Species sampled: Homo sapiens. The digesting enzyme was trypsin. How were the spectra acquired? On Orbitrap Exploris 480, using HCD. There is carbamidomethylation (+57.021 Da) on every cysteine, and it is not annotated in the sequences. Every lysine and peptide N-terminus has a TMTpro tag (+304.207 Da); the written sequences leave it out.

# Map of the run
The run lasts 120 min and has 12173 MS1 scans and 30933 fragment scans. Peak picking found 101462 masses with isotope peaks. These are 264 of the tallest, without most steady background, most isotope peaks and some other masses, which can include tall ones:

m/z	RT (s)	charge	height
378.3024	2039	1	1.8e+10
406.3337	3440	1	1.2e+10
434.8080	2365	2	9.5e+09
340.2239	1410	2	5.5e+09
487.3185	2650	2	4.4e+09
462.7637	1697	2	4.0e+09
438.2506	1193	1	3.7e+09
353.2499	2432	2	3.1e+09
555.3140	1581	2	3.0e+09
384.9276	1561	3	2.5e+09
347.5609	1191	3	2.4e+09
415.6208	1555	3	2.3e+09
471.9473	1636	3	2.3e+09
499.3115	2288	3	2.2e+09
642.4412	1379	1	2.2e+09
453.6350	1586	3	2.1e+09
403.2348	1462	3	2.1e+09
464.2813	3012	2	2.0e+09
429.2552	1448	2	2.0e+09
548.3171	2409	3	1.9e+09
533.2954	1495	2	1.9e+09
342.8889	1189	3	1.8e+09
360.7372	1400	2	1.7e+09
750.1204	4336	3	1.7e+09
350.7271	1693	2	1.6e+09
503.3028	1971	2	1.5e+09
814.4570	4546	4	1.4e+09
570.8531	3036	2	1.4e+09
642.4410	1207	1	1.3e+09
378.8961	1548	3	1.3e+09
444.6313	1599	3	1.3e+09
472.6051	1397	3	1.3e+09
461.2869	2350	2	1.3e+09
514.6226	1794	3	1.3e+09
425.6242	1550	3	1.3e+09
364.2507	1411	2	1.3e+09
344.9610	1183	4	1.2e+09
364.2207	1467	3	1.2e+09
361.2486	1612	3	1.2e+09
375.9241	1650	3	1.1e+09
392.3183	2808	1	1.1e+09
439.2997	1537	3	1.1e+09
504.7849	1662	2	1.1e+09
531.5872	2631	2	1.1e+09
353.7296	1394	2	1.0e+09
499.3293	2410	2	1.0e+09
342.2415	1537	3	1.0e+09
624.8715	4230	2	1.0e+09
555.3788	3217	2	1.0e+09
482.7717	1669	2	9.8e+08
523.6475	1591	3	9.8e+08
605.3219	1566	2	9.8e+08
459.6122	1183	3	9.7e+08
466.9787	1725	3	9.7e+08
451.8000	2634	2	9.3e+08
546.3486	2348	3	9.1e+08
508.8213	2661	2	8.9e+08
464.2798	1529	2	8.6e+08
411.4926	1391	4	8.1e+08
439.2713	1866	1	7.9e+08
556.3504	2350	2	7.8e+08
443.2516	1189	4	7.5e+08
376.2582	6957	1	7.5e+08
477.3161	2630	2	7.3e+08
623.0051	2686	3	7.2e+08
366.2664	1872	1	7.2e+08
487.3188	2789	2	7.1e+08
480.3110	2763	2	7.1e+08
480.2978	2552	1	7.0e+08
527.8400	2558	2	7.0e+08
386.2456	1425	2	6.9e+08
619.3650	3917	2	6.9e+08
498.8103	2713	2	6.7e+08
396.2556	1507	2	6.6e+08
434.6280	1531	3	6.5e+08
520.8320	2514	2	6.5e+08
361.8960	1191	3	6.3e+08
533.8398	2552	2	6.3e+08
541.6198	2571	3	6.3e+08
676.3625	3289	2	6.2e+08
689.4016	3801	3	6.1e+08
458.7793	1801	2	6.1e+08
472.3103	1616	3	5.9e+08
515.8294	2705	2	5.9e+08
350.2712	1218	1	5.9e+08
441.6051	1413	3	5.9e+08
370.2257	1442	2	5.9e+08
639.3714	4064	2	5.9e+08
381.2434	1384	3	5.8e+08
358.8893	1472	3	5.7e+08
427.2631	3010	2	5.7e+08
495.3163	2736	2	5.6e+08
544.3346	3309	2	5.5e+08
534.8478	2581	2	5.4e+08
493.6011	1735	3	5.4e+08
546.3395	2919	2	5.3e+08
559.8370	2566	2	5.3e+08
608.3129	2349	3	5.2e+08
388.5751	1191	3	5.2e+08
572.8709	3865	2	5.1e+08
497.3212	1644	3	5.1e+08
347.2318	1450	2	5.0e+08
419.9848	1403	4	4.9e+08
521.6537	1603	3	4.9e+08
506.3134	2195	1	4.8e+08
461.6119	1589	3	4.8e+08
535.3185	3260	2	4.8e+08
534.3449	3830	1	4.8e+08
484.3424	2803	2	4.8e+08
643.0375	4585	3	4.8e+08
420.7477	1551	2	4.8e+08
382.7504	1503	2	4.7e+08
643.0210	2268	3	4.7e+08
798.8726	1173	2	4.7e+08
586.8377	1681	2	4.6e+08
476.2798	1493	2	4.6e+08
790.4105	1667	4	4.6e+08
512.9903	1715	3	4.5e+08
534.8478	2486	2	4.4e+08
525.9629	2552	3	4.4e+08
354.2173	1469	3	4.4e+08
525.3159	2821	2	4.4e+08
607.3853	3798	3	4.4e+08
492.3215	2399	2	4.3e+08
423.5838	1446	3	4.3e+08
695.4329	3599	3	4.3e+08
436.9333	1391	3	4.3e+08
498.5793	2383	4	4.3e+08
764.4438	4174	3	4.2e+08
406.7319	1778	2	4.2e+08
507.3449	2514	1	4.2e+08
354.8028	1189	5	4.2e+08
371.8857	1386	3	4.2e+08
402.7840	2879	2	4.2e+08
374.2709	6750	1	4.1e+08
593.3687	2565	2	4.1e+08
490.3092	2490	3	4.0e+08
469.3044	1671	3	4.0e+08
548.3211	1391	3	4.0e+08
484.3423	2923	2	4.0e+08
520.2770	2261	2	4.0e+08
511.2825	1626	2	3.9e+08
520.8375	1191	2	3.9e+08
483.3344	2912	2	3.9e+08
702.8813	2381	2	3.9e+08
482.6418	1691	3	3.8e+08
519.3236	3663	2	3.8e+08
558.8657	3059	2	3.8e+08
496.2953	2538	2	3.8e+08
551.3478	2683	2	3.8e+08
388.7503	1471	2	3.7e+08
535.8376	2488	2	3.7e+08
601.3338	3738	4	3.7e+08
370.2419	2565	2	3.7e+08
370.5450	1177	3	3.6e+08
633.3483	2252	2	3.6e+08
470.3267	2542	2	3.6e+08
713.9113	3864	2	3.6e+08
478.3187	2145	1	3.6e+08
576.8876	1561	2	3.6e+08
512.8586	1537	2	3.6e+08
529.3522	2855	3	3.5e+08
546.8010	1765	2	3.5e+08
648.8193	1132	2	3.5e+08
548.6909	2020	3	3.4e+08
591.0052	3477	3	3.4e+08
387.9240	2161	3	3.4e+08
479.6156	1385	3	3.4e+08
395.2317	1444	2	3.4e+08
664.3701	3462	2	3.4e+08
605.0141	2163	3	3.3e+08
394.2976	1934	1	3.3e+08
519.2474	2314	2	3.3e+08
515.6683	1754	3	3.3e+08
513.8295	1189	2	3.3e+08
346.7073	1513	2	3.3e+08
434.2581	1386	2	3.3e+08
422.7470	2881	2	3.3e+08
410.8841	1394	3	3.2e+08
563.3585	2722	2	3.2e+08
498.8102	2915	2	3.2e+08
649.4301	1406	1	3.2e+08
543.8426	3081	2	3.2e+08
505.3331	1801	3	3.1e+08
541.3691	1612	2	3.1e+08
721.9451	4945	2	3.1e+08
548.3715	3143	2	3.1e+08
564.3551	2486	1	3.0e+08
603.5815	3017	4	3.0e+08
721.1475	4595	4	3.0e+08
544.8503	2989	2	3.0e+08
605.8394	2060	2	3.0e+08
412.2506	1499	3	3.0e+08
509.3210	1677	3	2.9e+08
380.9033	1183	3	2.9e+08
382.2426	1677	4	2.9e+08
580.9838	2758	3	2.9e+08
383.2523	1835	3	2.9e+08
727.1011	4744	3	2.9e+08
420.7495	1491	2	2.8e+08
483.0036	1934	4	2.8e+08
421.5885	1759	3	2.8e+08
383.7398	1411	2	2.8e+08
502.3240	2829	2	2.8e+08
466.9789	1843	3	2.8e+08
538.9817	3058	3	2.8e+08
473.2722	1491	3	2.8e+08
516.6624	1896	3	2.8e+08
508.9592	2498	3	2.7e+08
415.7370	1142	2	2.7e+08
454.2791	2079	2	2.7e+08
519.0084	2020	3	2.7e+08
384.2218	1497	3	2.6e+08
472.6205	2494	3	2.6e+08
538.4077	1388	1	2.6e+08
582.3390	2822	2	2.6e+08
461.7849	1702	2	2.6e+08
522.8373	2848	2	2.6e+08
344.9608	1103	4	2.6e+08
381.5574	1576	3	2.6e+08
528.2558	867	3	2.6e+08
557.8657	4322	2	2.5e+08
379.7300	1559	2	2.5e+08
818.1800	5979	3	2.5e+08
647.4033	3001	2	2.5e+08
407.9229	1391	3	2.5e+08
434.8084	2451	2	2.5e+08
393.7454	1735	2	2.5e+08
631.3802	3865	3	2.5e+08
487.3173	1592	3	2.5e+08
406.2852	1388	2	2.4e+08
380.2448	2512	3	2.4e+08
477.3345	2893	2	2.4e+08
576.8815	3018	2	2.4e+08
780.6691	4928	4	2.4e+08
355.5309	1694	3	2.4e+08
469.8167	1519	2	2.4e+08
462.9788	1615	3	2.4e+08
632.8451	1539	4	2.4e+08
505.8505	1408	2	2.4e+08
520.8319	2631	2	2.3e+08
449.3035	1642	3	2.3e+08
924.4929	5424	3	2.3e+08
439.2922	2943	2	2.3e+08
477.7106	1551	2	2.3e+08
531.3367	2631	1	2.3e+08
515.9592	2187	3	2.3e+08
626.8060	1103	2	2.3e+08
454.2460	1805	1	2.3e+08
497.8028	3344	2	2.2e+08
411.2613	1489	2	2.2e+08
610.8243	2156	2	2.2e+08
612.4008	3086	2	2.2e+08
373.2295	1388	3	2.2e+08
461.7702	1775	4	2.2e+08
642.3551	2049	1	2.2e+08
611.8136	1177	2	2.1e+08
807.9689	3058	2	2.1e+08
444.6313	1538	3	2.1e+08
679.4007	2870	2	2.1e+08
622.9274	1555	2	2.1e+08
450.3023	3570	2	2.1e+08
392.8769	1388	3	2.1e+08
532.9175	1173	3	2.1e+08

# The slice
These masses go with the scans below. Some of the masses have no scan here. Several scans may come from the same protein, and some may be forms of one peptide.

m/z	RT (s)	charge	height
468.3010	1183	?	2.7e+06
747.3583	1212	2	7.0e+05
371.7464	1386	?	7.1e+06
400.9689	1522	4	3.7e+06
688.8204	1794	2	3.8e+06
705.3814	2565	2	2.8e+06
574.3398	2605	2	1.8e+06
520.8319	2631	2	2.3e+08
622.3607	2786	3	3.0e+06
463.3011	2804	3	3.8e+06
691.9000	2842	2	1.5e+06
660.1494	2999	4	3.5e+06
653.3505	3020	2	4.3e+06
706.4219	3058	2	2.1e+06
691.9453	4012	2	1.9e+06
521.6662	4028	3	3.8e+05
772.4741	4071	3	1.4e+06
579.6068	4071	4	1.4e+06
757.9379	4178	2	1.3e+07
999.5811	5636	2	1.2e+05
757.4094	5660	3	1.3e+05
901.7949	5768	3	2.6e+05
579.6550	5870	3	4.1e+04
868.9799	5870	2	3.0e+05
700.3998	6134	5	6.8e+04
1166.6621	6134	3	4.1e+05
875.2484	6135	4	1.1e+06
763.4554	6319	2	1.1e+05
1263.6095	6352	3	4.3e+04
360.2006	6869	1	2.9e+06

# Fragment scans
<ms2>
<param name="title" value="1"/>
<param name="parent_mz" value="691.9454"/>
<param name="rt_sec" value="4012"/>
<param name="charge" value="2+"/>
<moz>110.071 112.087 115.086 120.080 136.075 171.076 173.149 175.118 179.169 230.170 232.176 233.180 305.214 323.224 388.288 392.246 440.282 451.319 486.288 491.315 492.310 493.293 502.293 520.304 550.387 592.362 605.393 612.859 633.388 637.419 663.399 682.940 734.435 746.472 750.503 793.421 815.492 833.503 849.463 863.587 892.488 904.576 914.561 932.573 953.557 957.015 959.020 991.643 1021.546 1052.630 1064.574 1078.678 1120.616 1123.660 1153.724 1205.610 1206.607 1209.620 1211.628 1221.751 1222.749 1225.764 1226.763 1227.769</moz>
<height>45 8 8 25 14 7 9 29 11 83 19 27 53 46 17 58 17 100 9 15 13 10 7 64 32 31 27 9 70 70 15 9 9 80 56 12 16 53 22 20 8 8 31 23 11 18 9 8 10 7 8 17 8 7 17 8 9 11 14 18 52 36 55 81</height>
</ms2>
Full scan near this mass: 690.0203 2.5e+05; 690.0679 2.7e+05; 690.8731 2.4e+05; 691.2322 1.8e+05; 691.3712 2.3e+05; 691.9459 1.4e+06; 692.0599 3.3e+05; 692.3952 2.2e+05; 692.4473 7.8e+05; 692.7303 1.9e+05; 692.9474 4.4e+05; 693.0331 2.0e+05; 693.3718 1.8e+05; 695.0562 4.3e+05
Rank 1: SQILSVK (confidence 98%)
Marked peaks:
| m/z | ion |
|---|---|
| 451.319 | y1+ +K |
| 550.387 | y2+ +V |
| 637.419 | y3+ +S |
| 750.503 | y4+ +L |
| 863.587 | y5+ +I |
| 991.643 | y6+ +Q |
| 392.246 | b1+ +S |
| 520.304 | b2+ +Q |
| 633.388 | b3+ +I |
| 746.472 | b4+ +L |
| 833.503 | b5+ +S |
| 932.573 | b6+ +V |
| 502.293 | b2-H2O+ |
| 815.492 | b5-H2O+ |
| 914.561 | b6-H2O+ |
| 492.310 | a2+ |
| 605.393 | a3+ |
| 904.576 | a6+ |
| 682.940 | precursor-H2O++ |
| 305.214 | cleaved tag |

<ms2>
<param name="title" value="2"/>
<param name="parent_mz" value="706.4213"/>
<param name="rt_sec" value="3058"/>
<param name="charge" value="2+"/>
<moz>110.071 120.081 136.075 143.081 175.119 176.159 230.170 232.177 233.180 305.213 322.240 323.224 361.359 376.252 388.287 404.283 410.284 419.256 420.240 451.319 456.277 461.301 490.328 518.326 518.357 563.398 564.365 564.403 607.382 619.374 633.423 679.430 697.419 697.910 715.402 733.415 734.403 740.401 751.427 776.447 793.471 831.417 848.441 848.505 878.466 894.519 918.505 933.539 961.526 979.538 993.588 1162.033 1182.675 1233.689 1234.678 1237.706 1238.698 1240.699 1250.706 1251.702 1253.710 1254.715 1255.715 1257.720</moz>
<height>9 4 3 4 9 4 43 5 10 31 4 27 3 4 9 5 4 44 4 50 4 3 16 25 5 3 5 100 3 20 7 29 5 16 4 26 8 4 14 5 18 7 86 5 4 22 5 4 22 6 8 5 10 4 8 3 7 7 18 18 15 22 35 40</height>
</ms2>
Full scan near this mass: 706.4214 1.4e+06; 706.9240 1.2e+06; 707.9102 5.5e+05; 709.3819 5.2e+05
Rank 1: NVTNN(+0.98)LK (confidence 99%)
Marked peaks:
| m/z | ion |
|---|---|
| 451.319 | y1+ +K |
| 564.403 | y2+ +L |
| 679.430 | y3+ +N(+0.98) |
| 793.471 | y4+ +N |
| 894.519 | y5+ +T |
| 993.588 | y6+ +V |
| 419.256 | b1+ +N |
| 518.326 | b2+ +V |
| 619.374 | b3+ +T |
| 733.415 | b4+ +N |
| 848.441 | b5+ +N(+0.98) |
| 961.526 | b6+ +L |
| 776.447 | y4-NH3+ |
| 715.402 | b4-H2O+ |
| 831.417 | b5-NH3+ |
| 490.328 | a2+ |
| 697.419 | precursor-H2O++ |
| 697.910 | precursor-NH3++ |
| 305.213 | cleaved tag |

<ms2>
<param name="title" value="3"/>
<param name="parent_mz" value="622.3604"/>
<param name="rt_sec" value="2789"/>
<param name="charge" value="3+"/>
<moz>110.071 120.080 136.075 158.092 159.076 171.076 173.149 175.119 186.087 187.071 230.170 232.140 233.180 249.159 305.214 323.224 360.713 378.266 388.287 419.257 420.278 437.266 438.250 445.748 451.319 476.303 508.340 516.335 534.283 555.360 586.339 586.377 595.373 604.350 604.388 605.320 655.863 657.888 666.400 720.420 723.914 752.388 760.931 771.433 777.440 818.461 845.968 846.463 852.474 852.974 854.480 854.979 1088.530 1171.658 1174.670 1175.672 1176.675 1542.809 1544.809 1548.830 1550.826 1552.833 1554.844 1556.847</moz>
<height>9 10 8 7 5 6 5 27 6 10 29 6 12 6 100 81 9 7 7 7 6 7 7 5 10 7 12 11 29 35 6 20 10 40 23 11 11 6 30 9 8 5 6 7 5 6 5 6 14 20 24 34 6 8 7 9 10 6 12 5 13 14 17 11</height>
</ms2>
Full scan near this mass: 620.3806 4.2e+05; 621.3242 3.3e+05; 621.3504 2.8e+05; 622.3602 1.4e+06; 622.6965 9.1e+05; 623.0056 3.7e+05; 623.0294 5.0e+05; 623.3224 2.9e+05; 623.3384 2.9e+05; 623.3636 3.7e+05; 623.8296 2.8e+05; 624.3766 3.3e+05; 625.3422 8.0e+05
Rank 1: NN(+0.98)QKSEPLIGR (confidence 99%)
Marked peaks:
| m/z | ion |
|---|---|
| 175.119 | y1+ +R |
| 232.140 | y2+ +G |
| 555.360 | y5+ +PLI |
| 771.433 | y7+ +SE |
| 666.400 | y9++ +QK |
| 723.914 | y10++ +N(+0.98) |
| 419.257 | b1+ +N |
| 534.283 | b2+ +N(+0.98) |
| 655.863 | b6++ |
| 760.931 | b8++ +PL |
| 158.092 | y1-NH3+ |
| 657.888 | y9-NH3++ |
| 305.214 | cleaved tag |

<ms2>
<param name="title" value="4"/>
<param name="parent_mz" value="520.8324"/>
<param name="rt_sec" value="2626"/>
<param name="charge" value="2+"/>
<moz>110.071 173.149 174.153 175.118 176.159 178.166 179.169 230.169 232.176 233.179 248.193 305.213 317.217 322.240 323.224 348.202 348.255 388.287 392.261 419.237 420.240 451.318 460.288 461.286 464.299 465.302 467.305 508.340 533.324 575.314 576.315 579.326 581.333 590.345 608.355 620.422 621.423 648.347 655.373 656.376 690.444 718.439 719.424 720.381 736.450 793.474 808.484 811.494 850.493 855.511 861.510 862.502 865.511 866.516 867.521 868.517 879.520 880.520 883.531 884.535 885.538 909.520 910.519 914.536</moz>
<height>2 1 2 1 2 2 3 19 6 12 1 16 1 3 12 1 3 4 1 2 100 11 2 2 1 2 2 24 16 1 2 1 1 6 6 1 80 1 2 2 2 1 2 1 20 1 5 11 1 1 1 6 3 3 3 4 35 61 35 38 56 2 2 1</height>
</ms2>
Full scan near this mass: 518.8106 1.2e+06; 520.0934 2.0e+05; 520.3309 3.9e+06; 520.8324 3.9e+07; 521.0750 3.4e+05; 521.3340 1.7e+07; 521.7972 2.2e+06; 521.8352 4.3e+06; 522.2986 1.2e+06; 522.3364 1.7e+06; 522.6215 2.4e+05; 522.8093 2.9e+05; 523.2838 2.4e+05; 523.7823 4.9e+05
Rank 1: no reliable match

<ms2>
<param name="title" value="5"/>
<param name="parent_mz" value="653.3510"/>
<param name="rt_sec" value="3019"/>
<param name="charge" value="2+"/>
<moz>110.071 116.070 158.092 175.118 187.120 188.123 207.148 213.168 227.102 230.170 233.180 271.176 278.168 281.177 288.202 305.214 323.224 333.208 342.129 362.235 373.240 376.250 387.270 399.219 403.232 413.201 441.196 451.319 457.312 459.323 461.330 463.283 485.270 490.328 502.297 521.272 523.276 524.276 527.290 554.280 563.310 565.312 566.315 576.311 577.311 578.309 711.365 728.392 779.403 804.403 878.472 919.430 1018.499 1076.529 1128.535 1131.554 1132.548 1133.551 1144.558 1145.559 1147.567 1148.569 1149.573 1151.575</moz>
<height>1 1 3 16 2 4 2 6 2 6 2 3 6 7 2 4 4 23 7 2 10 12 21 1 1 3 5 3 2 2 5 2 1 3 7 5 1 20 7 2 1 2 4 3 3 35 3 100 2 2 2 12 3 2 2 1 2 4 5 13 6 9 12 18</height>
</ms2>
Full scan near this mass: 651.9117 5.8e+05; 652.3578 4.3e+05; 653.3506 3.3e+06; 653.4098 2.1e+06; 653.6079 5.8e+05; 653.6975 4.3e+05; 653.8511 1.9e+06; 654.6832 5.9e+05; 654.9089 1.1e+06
Rank 1: GTDPEDVIR (confidence 99%)
Marked peaks:
| m/z | ion |
|---|---|
| 175.118 | y1+ +R |
| 288.202 | y2+ +I |
| 387.270 | y3+ +V |
| 502.297 | y4+ +D |
| 728.392 | y6+ +PE |
| 362.235 | b1+ +G |
| 463.283 | b2+ +T |
| 578.309 | b3+ +D |
| 804.403 | b5+ +PE |
| 919.430 | b6+ +D |
| 1018.499 | b7+ +V |
| 158.092 | y1-NH3+ |
| 271.176 | y2-NH3+ |
| 485.270 | y4-NH3+ |
| 711.365 | y6-NH3+ |
| 227.102 | PE internal |
| 342.129 | DPE internal |
| 441.196 | PEDV internal |
| 554.280 | PEDVI internal |
| 305.214 | cleaved tag |

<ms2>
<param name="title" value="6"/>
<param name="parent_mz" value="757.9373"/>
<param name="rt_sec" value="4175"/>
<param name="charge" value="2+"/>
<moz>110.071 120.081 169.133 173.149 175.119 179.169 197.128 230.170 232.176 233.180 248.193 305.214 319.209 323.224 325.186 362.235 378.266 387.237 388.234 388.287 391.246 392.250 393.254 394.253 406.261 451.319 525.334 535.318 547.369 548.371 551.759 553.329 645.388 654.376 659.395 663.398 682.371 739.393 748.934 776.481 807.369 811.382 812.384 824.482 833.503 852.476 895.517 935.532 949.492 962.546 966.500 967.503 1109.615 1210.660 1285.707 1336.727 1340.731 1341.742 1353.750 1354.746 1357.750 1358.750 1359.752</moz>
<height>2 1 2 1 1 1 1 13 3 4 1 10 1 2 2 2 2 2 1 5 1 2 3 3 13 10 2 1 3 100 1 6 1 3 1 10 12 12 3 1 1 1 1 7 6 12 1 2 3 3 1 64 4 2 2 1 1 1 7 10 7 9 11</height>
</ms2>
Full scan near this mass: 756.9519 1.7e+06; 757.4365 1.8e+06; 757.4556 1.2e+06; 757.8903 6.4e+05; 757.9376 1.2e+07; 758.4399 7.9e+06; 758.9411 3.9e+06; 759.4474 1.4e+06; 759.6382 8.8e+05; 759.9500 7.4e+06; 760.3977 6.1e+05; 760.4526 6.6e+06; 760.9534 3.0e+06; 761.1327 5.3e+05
Rank 1: TFEGIDPK (confidence 99%)
Marked peaks:
| m/z | ion |
|---|---|
| 451.319 | y1+ +K |
| 548.371 | y2+ +P |
| 663.398 | y3+ +D |
| 776.481 | y4+ +I |
| 833.503 | y5+ +G |
| 962.546 | y6+ +E |
| 1109.615 | y7+ +F |
| 406.261 | b1+ +T |
| 553.329 | b2+ +F |
| 682.371 | b3+ +E |
| 739.393 | b4+ +G |
| 852.476 | b5+ +I |
| 967.503 | b6+ +D |
| 645.388 | y3-H2O+ |
| 535.318 | b2-H2O+ |
| 949.492 | b6-H2O+ |
| 378.266 | a1+ |
| 525.334 | a2+ |
| 654.376 | a3+ |
| 824.482 | a5+ |
| 748.934 | precursor-H2O++ |
| 120.081 | Imm-F |
| 305.214 | cleaved tag |

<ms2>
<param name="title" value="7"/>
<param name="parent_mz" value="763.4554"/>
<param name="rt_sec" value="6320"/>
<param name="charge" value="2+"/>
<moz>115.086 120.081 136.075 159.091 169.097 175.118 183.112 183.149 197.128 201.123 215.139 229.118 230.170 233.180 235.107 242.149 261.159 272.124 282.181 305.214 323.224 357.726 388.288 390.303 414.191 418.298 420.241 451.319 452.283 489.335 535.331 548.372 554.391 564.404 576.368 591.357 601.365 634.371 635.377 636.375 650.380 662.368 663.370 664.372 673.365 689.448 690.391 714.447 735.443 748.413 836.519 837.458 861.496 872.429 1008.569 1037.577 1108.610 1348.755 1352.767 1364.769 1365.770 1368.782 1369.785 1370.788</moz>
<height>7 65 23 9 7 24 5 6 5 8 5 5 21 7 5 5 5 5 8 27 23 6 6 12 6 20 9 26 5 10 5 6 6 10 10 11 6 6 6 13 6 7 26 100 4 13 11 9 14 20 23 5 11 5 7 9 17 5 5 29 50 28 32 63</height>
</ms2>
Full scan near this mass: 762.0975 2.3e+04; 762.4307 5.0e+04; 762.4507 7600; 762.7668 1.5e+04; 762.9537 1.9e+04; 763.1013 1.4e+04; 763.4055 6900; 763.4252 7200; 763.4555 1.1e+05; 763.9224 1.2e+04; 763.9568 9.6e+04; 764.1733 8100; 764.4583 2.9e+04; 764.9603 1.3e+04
Rank 1: LASLFPALFSR (confidence 99%)
Marked peaks:
| m/z | ion |
|---|---|
| 175.118 | y1+ +R |
| 690.391 | y6+ |
| 837.458 | y7+ +F |
| 1037.577 | y9+ +SL |
| 1108.610 | y10+ +A |
| 418.298 | b1+ +L |
| 489.335 | b2+ +A |
| 576.368 | b3+ +S |
| 689.448 | b4+ +L |
| 836.519 | b5+ +F |
| 673.365 | y6-NH3+ |
| 390.303 | a1+ |
| 548.372 | a3+ |
| 282.181 | PAL internal |
| 120.081 | Imm-F |
| 305.214 | cleaved tag |

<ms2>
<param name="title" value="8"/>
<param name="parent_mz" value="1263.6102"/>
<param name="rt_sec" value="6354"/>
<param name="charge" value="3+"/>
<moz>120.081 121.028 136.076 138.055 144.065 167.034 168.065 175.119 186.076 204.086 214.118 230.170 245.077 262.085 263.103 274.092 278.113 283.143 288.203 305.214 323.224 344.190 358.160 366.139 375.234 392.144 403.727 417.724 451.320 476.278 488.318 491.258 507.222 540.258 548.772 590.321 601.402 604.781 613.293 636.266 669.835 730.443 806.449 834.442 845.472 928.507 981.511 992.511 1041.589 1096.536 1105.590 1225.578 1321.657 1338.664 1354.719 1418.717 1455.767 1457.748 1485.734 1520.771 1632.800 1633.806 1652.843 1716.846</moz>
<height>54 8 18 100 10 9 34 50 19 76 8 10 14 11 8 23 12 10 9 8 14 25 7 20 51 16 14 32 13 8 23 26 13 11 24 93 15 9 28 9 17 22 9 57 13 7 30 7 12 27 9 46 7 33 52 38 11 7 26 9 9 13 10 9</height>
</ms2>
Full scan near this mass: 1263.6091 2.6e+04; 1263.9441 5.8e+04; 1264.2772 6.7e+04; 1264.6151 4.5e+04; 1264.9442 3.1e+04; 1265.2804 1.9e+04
Rank 1: GNNPFFDELFFYNVNM(+15.99)TPSELM(+15.99)DEIISIR (confidence 99%)
Marked peaks:
| m/z | ion |
|---|---|
| 175.119 | y1+ +R |
| 288.203 | y2+ +I |
| 375.234 | y3+ +S |
| 488.318 | y4+ +I |
| 601.402 | y5+ +I |
| 730.443 | y6+ +E |
| 845.472 | y7+ +D |
| 992.511 | y8+ +M(+15.99) |
| 1105.590 | y9+ +L |
| 1321.657 | y11+ +SE |
| 1418.717 | y12+ +P |
| 476.278 | b2+ +GN |
| 590.321 | b3+ +N |
| 834.442 | b5+ +PF |
| 981.511 | b6+ +F |
| 1096.536 | b7+ +D |
| 1225.578 | b8+ +E |
| 1338.664 | b9+ +L |
| 1485.734 | b10+ +F |
| 1632.800 | b11+ +F |
| 928.507 | y8-CH4SO+ |
| 1041.589 | y9-CH4SO+ |
| 1354.719 | y12-CH4SO+ |
| 1455.767 | y13-CH4SO+ |
| 1716.846 | y15-CH4SO+ |
| 806.449 | a5+ |
| 214.118 | NV internal |
| 245.077 | DE internal |
| 262.085 | NM(+15.99) internal |
| 263.103 | FD internal |
| 278.113 | YN internal |
| 358.160 | DEL internal |
| 392.144 | FDE internal |
| 507.222 | PFFD internal |
| 636.266 | PFFDE internal |
| 120.081 | Imm-F |
| 136.076 | Imm-Y |
| 305.214 | cleaved tag |
| 1633.806 | b11+ M+1 |

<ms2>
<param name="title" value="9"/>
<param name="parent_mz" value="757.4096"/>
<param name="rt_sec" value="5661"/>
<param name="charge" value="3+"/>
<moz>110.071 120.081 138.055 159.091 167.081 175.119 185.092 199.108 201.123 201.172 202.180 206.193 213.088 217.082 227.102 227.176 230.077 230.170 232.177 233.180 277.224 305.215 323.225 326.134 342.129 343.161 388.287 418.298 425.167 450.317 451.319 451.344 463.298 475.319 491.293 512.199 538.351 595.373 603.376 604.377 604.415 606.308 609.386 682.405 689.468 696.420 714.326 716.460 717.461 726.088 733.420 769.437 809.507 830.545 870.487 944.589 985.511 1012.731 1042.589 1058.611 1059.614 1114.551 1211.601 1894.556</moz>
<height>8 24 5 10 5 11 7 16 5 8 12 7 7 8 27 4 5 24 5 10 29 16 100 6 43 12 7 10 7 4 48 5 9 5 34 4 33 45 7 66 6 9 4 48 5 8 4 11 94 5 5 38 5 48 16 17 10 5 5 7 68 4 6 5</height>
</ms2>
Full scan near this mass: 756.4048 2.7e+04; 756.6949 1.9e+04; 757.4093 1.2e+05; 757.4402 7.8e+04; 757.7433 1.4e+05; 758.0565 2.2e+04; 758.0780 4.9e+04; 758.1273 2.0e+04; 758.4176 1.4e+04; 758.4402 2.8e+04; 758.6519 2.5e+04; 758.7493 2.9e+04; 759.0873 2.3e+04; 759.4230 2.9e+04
Rank 1: WLLLNDPEDTSSGSK (confidence 99%)
Marked peaks:
| m/z | ion |
|---|---|
| 451.319 | y1+ +K |
| 538.351 | y2+ +S |
| 595.373 | y3+ +G |
| 682.405 | y4+ +S |
| 769.437 | y5+ +S |
| 870.487 | y6+ +T |
| 985.511 | y7+ +D |
| 1114.551 | y8+ +E |
| 1211.601 | y9+ +P |
| 606.308 | y9++ |
| 491.293 | b1+ +W |
| 604.377 | b2+ +L |
| 717.461 | b3+ +L |
| 830.545 | b4+ +L |
| 944.589 | b5+ +N |
| 1059.614 | b6+ +D |
| 1042.589 | b6-NH3+ |
| 463.298 | a1+ |
| 689.468 | a3+ |
| 185.092 | DP-CO internal |
| 199.108 | PE-CO internal |
| 213.088 | DP internal |
| 217.082 | DT internal |
| 227.102 | PE internal |
| 227.176 | LL internal |
| 230.077 | ND internal |
| 342.129 | DPE internal |
| 343.161 | LND internal |
| 159.091 | Imm-W |
| 305.215 | cleaved tag |

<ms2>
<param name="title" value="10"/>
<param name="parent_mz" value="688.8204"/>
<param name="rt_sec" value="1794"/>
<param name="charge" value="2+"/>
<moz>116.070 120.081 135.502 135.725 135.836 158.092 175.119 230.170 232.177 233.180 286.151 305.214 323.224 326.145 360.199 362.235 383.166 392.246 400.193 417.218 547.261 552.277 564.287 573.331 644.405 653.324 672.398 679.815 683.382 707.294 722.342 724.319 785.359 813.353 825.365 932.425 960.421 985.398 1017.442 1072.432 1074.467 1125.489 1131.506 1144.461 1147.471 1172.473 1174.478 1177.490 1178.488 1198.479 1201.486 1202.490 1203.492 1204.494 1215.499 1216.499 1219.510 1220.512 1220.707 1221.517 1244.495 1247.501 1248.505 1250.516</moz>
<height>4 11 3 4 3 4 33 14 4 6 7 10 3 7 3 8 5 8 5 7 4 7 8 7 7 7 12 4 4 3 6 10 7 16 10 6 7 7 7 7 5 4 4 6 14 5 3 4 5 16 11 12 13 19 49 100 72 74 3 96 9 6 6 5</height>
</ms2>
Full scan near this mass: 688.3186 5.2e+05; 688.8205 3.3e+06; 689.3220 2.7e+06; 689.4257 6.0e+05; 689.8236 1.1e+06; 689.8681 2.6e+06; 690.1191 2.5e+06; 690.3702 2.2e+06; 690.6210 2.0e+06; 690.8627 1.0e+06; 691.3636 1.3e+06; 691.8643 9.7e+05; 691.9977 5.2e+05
Rank 1: SCTCFGGQR (confidence 99%)
Marked peaks:
| m/z | ion |
|---|---|
| 175.119 | y1+ +R |
| 360.199 | y3+ +GQ |
| 417.218 | y4+ +G |
| 564.287 | y5+ +F |
| 724.319 | y6+ +C |
| 825.365 | y7+ +T |
| 985.398 | y8+ +C |
| 392.246 | b1+ +S |
| 552.277 | b2+ +C |
| 653.324 | b3+ +T |
| 813.353 | b4+ +C |
| 960.421 | b5+ +F |
| 1017.442 | b6+ +G |
| 1074.467 | b7+ +G |
| 158.092 | y1-NH3+ |
| 286.151 | y2-NH3+ |
| 400.193 | y4-NH3+ |
| 547.261 | y5-NH3+ |
| 707.294 | y6-NH3+ |
| 785.359 | a4+ |
| 932.425 | a5+ |
| 679.815 | precursor-H2O++ |
| 120.081 | Imm-F |
| 305.214 | cleaved tag |

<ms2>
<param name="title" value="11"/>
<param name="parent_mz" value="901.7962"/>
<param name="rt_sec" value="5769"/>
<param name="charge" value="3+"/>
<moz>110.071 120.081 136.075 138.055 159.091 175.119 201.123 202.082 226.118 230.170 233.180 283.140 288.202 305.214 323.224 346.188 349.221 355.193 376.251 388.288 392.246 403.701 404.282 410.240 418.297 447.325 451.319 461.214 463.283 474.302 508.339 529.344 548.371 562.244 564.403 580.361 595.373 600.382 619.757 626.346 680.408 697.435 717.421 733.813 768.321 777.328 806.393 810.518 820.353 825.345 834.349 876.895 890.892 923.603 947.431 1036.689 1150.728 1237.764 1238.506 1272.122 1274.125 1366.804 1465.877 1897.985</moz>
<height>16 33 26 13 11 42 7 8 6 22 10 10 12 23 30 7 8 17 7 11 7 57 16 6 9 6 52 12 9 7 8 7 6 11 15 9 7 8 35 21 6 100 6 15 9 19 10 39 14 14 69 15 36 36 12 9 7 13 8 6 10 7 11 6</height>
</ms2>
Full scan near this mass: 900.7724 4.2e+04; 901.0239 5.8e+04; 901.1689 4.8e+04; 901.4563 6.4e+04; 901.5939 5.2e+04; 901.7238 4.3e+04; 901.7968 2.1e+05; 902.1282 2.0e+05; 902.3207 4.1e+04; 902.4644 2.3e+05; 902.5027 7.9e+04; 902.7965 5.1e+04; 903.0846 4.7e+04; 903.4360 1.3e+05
Rank 1: DRDN(+0.98)DSDDVESNLLLPAGIALR (confidence 99%)
Marked peaks:
| m/z | ion |
|---|---|
| 175.119 | y1+ +R |
| 288.202 | y2+ +L |
| 529.344 | y5+ +GIA |
| 600.382 | y6+ +A |
| 697.435 | y7+ +P |
| 349.221 | y7++ |
| 810.518 | y8+ +L |
| 923.603 | y9+ +L |
| 1036.689 | y10+ +L |
| 1150.728 | y11+ +N |
| 1237.764 | y12+ +S |
| 1366.804 | y13+ +E |
| 1465.877 | y14+ +V |
| 1897.985 | y18+ |
| 346.188 | b3++ +DRD |
| 806.393 | b4+ +N(+0.98) |
| 403.701 | b4++ |
| 461.214 | b5++ +D |
| 562.244 | b7++ +SD |
| 1238.506 | b8+ +D |
| 619.757 | b8++ |
| 733.813 | b10++ +VE |
| 777.328 | b11++ +S |
| 834.349 | b12++ +N |
| 890.892 | b13++ +L |
| 947.431 | b14++ +L |
| 680.408 | y7-NH3+ |
| 768.321 | b11-H2O++ |
| 825.345 | b12-H2O++ |
| 392.246 | a1+ |
| 202.082 | SN internal |
| 226.118 | PAG internal |
| 410.240 | PAGIA internal |
| 305.214 | cleaved tag |

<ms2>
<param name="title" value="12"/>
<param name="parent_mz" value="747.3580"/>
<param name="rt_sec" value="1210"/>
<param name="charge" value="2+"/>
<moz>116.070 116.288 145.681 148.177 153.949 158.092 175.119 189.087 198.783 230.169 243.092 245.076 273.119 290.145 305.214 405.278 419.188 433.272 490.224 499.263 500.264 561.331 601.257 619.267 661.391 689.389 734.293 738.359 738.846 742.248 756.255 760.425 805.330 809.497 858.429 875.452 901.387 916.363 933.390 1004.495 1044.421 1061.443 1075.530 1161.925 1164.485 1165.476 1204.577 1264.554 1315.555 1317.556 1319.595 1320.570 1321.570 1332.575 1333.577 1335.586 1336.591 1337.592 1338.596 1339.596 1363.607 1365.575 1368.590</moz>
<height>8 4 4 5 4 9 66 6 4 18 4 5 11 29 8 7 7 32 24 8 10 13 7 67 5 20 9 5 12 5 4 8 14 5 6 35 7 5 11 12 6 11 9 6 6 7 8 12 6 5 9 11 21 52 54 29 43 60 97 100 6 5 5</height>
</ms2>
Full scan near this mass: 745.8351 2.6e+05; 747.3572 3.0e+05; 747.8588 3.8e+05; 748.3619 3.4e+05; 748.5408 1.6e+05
Rank 1: QQQADEAEDR (confidence 99%)
Marked peaks:
| m/z | ion |
|---|---|
| 175.119 | y1+ +R |
| 290.145 | y2+ +D |
| 419.188 | y3+ +E |
| 490.224 | y4+ +A |
| 619.267 | y5+ +E |
| 734.293 | y6+ +D |
| 805.330 | y7+ +A |
| 933.390 | y8+ +Q |
| 1061.443 | y9+ +Q |
| 433.272 | b1+ +Q |
| 561.331 | b2+ +Q |
| 689.389 | b3+ +Q |
| 760.425 | b4+ +A |
| 875.452 | b5+ +D |
| 1004.495 | b6+ +E |
| 1075.530 | b7+ +A |
| 1204.577 | b8+ +E |
| 1319.595 | b9+ +D |
| 158.092 | y1-NH3+ |
| 273.119 | y2-NH3+ |
| 601.257 | y5-H2O+ |
| 916.363 | y8-NH3+ |
| 1044.421 | y9-NH3+ |
| 858.429 | b5-NH3+ |
| 405.278 | a1+ |
| 661.391 | a3+ |
| 738.359 | precursor-H2O++ |
| 738.846 | precursor-NH3++ |
| 245.076 | DE internal |
| 305.214 | cleaved tag |

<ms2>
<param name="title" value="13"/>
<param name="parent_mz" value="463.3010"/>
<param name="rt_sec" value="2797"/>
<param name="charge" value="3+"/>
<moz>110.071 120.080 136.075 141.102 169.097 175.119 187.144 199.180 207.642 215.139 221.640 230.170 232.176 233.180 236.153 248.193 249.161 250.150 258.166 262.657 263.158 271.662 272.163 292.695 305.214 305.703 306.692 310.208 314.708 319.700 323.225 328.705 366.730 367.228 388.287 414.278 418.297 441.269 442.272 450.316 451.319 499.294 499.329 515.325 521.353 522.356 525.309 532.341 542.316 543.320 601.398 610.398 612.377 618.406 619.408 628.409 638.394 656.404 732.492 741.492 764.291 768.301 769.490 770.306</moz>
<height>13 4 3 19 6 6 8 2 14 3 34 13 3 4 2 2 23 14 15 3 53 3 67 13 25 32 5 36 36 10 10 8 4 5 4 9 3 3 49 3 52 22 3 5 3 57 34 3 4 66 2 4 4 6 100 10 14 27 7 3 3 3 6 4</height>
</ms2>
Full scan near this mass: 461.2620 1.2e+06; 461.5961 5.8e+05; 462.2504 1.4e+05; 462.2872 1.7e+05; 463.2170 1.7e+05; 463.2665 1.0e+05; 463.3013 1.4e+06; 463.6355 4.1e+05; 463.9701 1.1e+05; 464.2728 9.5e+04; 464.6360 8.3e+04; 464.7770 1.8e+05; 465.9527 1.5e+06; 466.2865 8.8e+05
Rank 1: HTIIPAK (confidence 99%)
Marked peaks:
| m/z | ion |
|---|---|
| 451.319 | y1+ +K |
| 522.356 | y2+ +A |
| 619.408 | y3+ +P |
| 310.208 | y3++ |
| 732.492 | y4+ +I |
| 442.272 | b1+ +H |
| 221.640 | b1++ |
| 543.320 | b2+ +T |
| 272.163 | b2++ |
| 656.404 | b3+ +I |
| 328.705 | b3++ |
| 769.490 | b4+ +I |
| 601.398 | y3-H2O+ |
| 525.309 | b2-H2O+ |
| 263.158 | b2-H2O++ |
| 638.394 | b3-H2O+ |
| 319.700 | b3-H2O++ |
| 414.278 | a1+ |
| 515.325 | a2+ |
| 628.409 | a3+ |
| 741.492 | a4+ |
| 141.102 | PA-CO internal |
| 169.097 | PA internal |
| 187.144 | TI-CO internal |
| 215.139 | TI internal |
| 110.071 | Imm-H |
| 305.214 | cleaved tag |

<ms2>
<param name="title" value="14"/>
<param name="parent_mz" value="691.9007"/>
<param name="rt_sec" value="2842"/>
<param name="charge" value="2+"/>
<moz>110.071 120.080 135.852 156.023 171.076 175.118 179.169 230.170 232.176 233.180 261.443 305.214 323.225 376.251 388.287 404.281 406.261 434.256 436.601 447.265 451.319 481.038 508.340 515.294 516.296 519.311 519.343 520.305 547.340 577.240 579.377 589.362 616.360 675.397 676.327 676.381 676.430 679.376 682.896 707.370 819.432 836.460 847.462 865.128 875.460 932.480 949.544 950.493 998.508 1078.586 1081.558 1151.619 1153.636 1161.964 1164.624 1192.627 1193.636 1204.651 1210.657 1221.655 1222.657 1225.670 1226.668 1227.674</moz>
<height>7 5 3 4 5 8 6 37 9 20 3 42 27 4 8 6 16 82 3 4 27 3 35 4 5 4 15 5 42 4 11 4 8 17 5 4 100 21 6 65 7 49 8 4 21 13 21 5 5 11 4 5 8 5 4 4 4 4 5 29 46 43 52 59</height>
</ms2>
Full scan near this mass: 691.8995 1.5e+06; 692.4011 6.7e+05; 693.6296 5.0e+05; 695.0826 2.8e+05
Rank 1: EICPAGK (confidence 99%)
Marked peaks:
| m/z | ion |
|---|---|
| 451.319 | y1+ +K |
| 508.340 | y2+ +G |
| 579.377 | y3+ +A |
| 676.430 | y4+ +P |
| 836.460 | y5+ +C |
| 949.544 | y6+ +I |
| 434.256 | b1+ +E |
| 547.340 | b2+ +I |
| 707.370 | b3+ +C |
| 875.460 | b5+ +PA |
| 932.480 | b6+ +G |
| 819.432 | y5-NH3+ |
| 406.261 | a1+ |
| 519.343 | a2+ |
| 679.376 | a3+ |
| 847.462 | a5+ |
| 682.896 | precursor-H2O++ |
| 305.214 | cleaved tag |

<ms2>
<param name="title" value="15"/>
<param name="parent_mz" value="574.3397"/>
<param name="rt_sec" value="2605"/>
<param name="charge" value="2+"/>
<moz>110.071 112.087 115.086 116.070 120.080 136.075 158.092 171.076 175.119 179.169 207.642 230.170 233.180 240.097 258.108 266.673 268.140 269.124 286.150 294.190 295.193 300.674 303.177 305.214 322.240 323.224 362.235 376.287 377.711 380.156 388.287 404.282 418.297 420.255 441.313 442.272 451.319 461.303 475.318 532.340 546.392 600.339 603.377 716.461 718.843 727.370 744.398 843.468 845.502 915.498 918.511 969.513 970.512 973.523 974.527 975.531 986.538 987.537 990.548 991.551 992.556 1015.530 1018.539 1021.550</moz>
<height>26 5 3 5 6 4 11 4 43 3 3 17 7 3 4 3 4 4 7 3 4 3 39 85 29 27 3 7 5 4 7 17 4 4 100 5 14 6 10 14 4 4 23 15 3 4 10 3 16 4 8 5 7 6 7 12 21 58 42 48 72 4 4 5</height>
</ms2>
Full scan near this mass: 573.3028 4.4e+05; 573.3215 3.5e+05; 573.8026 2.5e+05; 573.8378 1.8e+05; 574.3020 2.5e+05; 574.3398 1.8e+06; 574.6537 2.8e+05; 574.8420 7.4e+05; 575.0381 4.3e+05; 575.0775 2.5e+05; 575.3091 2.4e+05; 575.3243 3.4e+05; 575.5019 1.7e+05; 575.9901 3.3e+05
Rank 1: VQALEQR (confidence 99%)
Marked peaks:
| m/z | ion |
|---|---|
| 175.119 | y1+ +R |
| 303.177 | y2+ +Q |
| 744.398 | y6+ |
| 404.282 | b1+ +V |
| 532.340 | b2+ +Q |
| 603.377 | b3+ +A |
| 716.461 | b4+ +L |
| 845.502 | b5+ +E |
| 158.092 | y1-NH3+ |
| 286.150 | y2-NH3+ |
| 727.370 | y6-NH3+ |
| 376.287 | a1+ |
| 112.087 | Imm-R-NH3 |
| 305.214 | cleaved tag |

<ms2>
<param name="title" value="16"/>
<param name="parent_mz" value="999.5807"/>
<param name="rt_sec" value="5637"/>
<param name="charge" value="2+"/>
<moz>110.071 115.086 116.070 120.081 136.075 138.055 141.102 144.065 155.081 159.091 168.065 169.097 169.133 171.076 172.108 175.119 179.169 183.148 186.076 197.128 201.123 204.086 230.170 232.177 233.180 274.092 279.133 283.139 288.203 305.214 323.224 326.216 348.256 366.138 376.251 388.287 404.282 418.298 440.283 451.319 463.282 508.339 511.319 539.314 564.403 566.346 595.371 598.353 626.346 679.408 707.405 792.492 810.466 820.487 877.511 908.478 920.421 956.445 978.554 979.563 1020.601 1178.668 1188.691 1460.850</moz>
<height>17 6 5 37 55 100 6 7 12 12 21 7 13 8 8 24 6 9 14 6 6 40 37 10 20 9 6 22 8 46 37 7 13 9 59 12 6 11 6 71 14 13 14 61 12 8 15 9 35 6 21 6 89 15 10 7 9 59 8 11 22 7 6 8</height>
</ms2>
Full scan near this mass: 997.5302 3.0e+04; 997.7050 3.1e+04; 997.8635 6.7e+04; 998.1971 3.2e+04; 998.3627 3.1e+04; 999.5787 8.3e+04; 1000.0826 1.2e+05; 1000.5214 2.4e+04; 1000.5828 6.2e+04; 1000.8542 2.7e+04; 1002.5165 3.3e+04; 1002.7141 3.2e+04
Rank 1: AYPAIGTPIPFDK (confidence 99%)
Marked peaks:
| m/z | ion |
|---|---|
| 451.319 | y1+ +K |
| 566.346 | y2+ +D |
| 810.466 | y4+ +PF |
| 1020.601 | y6+ +PI |
| 1178.668 | y8+ +GT |
| 376.251 | b1+ +A |
| 539.314 | b2+ +Y |
| 707.405 | b4+ +PA |
| 820.487 | b5+ +I |
| 877.511 | b6+ +G |
| 978.554 | b7+ +T |
| 1188.691 | b9+ +PI |
| 348.256 | a1+ |
| 511.319 | a2+ |
| 679.408 | a4+ |
| 792.492 | a5+ |
| 120.081 | Imm-F |
| 136.075 | Imm-Y |
| 305.214 | cleaved tag |

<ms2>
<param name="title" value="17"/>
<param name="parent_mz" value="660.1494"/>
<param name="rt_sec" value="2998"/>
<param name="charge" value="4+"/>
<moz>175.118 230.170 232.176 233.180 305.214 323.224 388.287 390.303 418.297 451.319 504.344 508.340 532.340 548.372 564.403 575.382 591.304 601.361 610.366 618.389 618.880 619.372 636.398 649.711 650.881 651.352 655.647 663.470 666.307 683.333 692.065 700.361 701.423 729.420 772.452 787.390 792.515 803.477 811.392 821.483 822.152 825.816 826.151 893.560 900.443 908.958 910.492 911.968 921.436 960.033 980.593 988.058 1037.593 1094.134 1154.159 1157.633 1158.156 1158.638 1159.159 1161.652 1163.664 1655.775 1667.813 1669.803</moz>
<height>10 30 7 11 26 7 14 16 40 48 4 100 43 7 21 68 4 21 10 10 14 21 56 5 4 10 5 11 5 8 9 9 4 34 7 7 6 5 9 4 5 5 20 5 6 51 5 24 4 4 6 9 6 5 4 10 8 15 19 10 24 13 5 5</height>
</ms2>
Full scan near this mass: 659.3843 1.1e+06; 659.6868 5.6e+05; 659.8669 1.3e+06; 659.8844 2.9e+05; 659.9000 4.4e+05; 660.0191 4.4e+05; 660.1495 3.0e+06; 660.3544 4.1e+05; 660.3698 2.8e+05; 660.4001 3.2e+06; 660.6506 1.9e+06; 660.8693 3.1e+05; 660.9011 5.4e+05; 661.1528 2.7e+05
Rank 1: KTEKEESTEVLK (confidence 90%)
Marked peaks:
| m/z | ion |
|---|---|
| 451.319 | y1+ +K |
| 564.403 | y2+ +L |
| 663.470 | y3+ +V |
| 792.515 | y4+ +E |
| 893.560 | y5+ +T |
| 980.593 | y6+ +S |
| 988.058 | b9++ |
| 1037.593 | b10++ +V |
| 692.065 | b10+++ |
| 1094.134 | b11++ +L |
| 655.647 | precursor-H2O++++ |
| 305.214 | cleaved tag |

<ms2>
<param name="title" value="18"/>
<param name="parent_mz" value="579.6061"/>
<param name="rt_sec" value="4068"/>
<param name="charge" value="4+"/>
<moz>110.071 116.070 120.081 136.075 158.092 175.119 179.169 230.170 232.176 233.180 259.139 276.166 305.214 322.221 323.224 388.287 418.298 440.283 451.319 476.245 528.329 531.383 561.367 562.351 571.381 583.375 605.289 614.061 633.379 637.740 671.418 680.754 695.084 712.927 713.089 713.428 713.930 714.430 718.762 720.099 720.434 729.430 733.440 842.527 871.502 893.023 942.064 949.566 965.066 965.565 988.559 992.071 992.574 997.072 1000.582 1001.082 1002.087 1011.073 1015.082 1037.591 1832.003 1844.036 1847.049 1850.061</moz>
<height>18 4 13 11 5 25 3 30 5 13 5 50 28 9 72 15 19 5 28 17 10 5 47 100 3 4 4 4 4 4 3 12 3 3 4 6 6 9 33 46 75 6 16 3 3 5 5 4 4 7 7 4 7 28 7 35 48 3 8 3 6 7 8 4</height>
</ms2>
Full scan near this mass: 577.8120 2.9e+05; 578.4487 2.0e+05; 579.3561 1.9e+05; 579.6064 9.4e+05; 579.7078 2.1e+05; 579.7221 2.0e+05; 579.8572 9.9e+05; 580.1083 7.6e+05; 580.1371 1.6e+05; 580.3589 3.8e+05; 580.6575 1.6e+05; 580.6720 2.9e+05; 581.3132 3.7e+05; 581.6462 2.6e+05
Rank 1: LLSDKLKEAETR (confidence 99%)
Marked peaks:
| m/z | ion |
|---|---|
| 175.119 | y1+ +R |
| 276.166 | y2+ +T |
| 476.245 | y4+ +AE |
| 605.289 | y5+ +E |
| 1037.591 | y6+ +K |
| 528.329 | y8+++ +KL |
| 893.023 | y10++ +SD |
| 949.566 | y11++ +L |
| 633.379 | y11+++ |
| 418.298 | b1+ +L |
| 531.383 | b2+ +L |
| 733.440 | b4+ +SD |
| 583.375 | b5++ +K |
| 614.061 | b8+++ +LKE |
| 637.740 | b9+++ +A |
| 680.754 | b10+++ +E |
| 714.430 | b11+++ +T |
| 158.092 | y1-NH3+ |
| 259.139 | y2-NH3+ |
| 305.214 | cleaved tag |

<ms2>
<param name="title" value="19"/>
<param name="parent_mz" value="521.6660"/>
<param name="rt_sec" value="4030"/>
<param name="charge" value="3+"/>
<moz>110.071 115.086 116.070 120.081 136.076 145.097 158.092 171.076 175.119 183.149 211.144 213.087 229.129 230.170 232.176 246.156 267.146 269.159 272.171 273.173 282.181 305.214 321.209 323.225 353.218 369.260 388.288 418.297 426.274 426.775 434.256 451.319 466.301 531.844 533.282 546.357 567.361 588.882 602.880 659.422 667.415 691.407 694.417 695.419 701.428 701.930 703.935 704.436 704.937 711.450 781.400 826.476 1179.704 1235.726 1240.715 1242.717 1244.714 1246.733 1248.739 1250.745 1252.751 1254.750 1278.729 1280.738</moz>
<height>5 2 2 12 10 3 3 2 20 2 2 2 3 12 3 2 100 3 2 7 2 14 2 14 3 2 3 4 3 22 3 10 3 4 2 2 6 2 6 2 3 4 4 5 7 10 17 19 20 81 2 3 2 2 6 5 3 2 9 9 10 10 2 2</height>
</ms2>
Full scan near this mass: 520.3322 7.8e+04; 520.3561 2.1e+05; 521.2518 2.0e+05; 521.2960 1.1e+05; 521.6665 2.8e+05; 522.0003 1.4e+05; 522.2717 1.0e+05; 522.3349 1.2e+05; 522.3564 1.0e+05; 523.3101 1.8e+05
Rank 1: KDPLAALAR (confidence 99%)
Marked peaks:
| m/z | ion |
|---|---|
| 175.119 | y1+ +R |
| 246.156 | y2+ +A |
| 711.450 | y7+ |
| 826.476 | y8+ +D |
| 369.260 | b1++ +K |
| 426.775 | b2++ +D |
| 531.844 | b4++ +PL |
| 567.361 | b5++ +A |
| 602.880 | b6++ +A |
| 659.422 | b7++ +L |
| 158.092 | y1-NH3+ |
| 229.129 | y2-NH3+ |
| 694.417 | y7-NH3+ |
| 282.181 | PLA internal |
| 353.218 | PLAA internal |
| 466.301 | PLAAL internal |
| 305.214 | cleaved tag |

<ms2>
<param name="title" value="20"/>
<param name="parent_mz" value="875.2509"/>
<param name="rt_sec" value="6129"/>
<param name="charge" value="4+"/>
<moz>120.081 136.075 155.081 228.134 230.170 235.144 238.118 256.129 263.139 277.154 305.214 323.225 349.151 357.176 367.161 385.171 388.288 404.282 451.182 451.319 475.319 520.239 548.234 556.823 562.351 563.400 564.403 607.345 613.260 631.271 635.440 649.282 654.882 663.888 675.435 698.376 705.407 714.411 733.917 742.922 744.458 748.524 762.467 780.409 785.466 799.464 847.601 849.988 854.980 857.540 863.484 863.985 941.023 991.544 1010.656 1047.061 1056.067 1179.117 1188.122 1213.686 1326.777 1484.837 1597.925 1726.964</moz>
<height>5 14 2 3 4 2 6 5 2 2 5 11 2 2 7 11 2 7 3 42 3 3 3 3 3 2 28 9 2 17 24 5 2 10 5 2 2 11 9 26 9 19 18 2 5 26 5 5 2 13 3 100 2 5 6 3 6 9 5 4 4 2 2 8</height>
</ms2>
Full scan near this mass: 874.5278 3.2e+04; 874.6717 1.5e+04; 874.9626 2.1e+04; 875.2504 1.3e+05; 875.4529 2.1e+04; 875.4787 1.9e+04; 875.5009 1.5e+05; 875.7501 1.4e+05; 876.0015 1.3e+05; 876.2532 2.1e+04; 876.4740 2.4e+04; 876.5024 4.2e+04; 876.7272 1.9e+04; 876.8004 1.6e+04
Rank 1: PRPGVTEATITGLEPGTEYTIYVIALK (confidence 99%)
Marked peaks:
| m/z | ion |
|---|---|
| 451.319 | y1+ +K |
| 564.403 | y2+ +L |
| 635.440 | y3+ +A |
| 748.524 | y4+ +I |
| 1010.656 | y6+ +YV |
| 556.823 | b8++ |
| 1213.686 | b9+ +T |
| 607.345 | b9++ |
| 1326.777 | b10+ +I |
| 663.888 | b10++ |
| 714.411 | b11++ +T |
| 1484.837 | b12+ +G |
| 742.922 | b12++ |
| 1597.925 | b13+ +L |
| 799.464 | b13++ |
| 1726.964 | b14+ +E |
| 863.985 | b14++ |
| 941.023 | b16++ +PG |
| 991.544 | b17++ +T |
| 1056.067 | b18++ +E |
| 1188.122 | b20++ +YT |
| 654.882 | b10-H2O++ |
| 705.407 | b11-H2O++ |
| 733.917 | b12-H2O++ |
| 854.980 | b14-H2O++ |
| 1047.061 | b18-H2O++ |
| 1179.117 | b20-H2O++ |
| 155.081 | PG internal |
| 235.144 | YV-CO internal |
| 238.118 | PGT-H2O internal |
| 256.129 | PGT internal |
| 263.139 | YV internal |
| 277.154 | IY internal |
| 385.171 | EPGT internal |
| 451.182 | GTEY internal |
| 548.234 | PGTEY internal |
| 649.282 | PGTEYT internal |
| 136.075 | Imm-Y |
| 305.214 | cleaved tag |

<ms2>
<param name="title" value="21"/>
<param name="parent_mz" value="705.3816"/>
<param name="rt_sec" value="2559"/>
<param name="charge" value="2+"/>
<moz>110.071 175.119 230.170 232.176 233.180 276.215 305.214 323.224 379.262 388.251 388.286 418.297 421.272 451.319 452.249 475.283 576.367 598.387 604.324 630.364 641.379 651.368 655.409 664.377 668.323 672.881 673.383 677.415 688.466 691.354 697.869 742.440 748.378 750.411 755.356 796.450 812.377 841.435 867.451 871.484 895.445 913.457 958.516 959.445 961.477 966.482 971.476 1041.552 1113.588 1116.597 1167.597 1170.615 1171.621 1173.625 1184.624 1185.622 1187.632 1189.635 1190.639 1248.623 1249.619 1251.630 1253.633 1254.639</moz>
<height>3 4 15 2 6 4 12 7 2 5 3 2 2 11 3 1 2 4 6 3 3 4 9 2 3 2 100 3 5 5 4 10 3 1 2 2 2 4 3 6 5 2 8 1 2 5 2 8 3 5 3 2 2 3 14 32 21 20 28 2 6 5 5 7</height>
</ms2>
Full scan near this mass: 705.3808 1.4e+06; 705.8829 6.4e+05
Rank 1: M(+15.99)SESGFK (confidence 90%)
Marked peaks:
| m/z | ion |
|---|---|
| 451.319 | y1+ +K |
| 598.387 | y2+ +F |
| 655.409 | y3+ +G |
| 742.440 | y4+ +S |
| 871.484 | y5+ +E |
| 958.516 | y6+ +S |
| 452.249 | b1+ +M(+15.99) |
| 668.323 | b3+ +SE |
| 755.356 | b4+ +S |
| 812.377 | b5+ +G |
| 959.445 | b6+ +F |
| 475.283 | b2-CH4SO+ |
| 604.324 | b3-CH4SO+ |
| 691.354 | b4-CH4SO+ |
| 748.378 | b5-CH4SO+ |
| 895.445 | b6-CH4SO+ |
| 673.383 | precursor-CH4SO++ |
| 305.214 | cleaved tag |

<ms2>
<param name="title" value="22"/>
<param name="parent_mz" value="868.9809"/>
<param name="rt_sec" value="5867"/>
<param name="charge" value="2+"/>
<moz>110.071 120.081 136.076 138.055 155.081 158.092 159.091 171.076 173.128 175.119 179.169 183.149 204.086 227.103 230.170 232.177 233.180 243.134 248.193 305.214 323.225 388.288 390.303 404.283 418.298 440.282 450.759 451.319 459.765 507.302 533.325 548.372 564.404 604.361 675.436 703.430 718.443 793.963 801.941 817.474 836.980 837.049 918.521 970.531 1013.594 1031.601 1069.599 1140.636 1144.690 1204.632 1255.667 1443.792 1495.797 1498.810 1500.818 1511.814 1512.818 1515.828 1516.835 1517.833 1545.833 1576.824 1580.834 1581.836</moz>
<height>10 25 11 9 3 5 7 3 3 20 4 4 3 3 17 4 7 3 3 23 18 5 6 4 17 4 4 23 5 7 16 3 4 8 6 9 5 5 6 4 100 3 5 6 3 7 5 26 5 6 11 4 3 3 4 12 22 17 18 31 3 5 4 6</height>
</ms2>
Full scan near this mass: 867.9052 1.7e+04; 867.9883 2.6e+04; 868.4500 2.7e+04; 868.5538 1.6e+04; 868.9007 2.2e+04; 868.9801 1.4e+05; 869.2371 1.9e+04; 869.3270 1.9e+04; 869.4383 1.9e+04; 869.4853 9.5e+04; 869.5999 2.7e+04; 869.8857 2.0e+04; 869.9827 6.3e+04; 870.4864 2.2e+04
Rank 1: LDAVNTLLAM(+15.99)AER (confidence 99%)
Marked peaks:
| m/z | ion |
|---|---|
| 175.119 | y1+ +R |
| 1204.632 | y11+ |
| 418.298 | b1+ +L |
| 533.325 | b2+ +D |
| 604.361 | b3+ +A |
| 703.430 | b4+ +V |
| 817.474 | b5+ +N |
| 918.521 | b6+ +T |
| 1031.601 | b7+ +L |
| 1144.690 | b8+ +L |
| 158.092 | y1-NH3+ |
| 970.531 | y9-CH4SO+ |
| 1069.599 | y10-CH4SO+ |
| 1140.636 | y11-CH4SO+ |
| 1255.667 | y12-CH4SO+ |
| 1013.594 | b7-H2O+ |
| 390.303 | a1+ |
| 675.436 | a4+ |
| 836.980 | precursor-CH4SO++ |
| 305.214 | cleaved tag |

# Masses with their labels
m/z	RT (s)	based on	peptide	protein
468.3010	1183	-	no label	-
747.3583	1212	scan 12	QQQADEAEDR	TPM4
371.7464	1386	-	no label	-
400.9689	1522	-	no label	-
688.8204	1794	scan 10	SCTCFGGQR	FN1
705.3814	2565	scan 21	M(+15.99)SESGFK	FN1
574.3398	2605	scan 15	VQALEQR	KRT80 (or a close relative), a contaminant
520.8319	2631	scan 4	no label	-
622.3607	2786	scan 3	NN(+0.98)QKSEPLIGR	FN1
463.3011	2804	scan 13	HTIIPAK	MYOF
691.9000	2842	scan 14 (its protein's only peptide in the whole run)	EICPAGK	LTBP3 (rests on one peptide)
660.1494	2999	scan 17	KTEKEESTEVLK	CAST
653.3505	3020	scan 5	GTDPEDVIR	MYL9 (or a close relative)
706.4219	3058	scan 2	NVTNN(+0.98)LK	TPM4 (or a close relative)
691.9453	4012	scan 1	SQILSVK	KRT80 (or a close relative), a contaminant
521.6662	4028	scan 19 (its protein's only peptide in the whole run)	KDPLAALAR	SPECC1 (rests on one peptide)
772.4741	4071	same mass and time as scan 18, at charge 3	LLSDKLKEAETR	TPM4
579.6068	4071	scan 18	LLSDKLKEAETR	TPM4
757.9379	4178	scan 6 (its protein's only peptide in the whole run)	TFEGIDPK	GDI2 (rests on one peptide)
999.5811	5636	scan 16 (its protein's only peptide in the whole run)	AYPAIGTPIPFDK	COL10A1 (rests on one peptide)
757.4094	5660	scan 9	WLLLNDPEDTSSGSK	MYOF
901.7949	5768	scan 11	DRDN(+0.98)DSDDVESNLLLPAGIALR	MYOF
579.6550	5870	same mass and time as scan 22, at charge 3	LDAVNTLLAM(+15.99)AER	MYOF
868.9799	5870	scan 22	LDAVNTLLAM(+15.99)AER	MYOF
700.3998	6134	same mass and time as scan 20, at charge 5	PRPGVTEATITGLEPGTEYTIYVIALK	FN1
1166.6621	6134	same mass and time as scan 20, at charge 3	PRPGVTEATITGLEPGTEYTIYVIALK	FN1
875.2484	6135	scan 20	PRPGVTEATITGLEPGTEYTIYVIALK	FN1
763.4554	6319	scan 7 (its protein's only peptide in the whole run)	LASLFPALFSR	MINPP1 (rests on one peptide)
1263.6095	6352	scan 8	GNNPFFDELFFYNVNM(+15.99)TPSELM(+15.99)DEIISIR	MYOF
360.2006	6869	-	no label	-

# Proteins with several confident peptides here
- Scans 1 and 15: 2 peptides of Keratin, type II cytoskeletal 80 (KRT80, Q6KB66), a common contaminant. These scans cover residues 101-107 and 311-317 of its 452 residues.
- Scans 2, 12 and 18: 3 peptides of Tropomyosin alpha-4 chain (TPM4, P67936). These scans cover residues 18-27, 163-169 and 191-202 of its 248 residues. 1 of the peptides could also come from a close relative.
- Scans 3, 10, 20 and 21: 4 peptides of Fibronectin (FN1, P02751). These scans cover residues 2042-2079, 2315-2321 and 2409-2417 of its 2477 residues.
- Scans 8, 9, 11, 13 and 22: 5 peptides of Myoferlin (MYOF, Q9NZM1). These scans cover residues 236-264, 299-313, 335-356, 654-666 and 1908-1914 of its 2061 residues.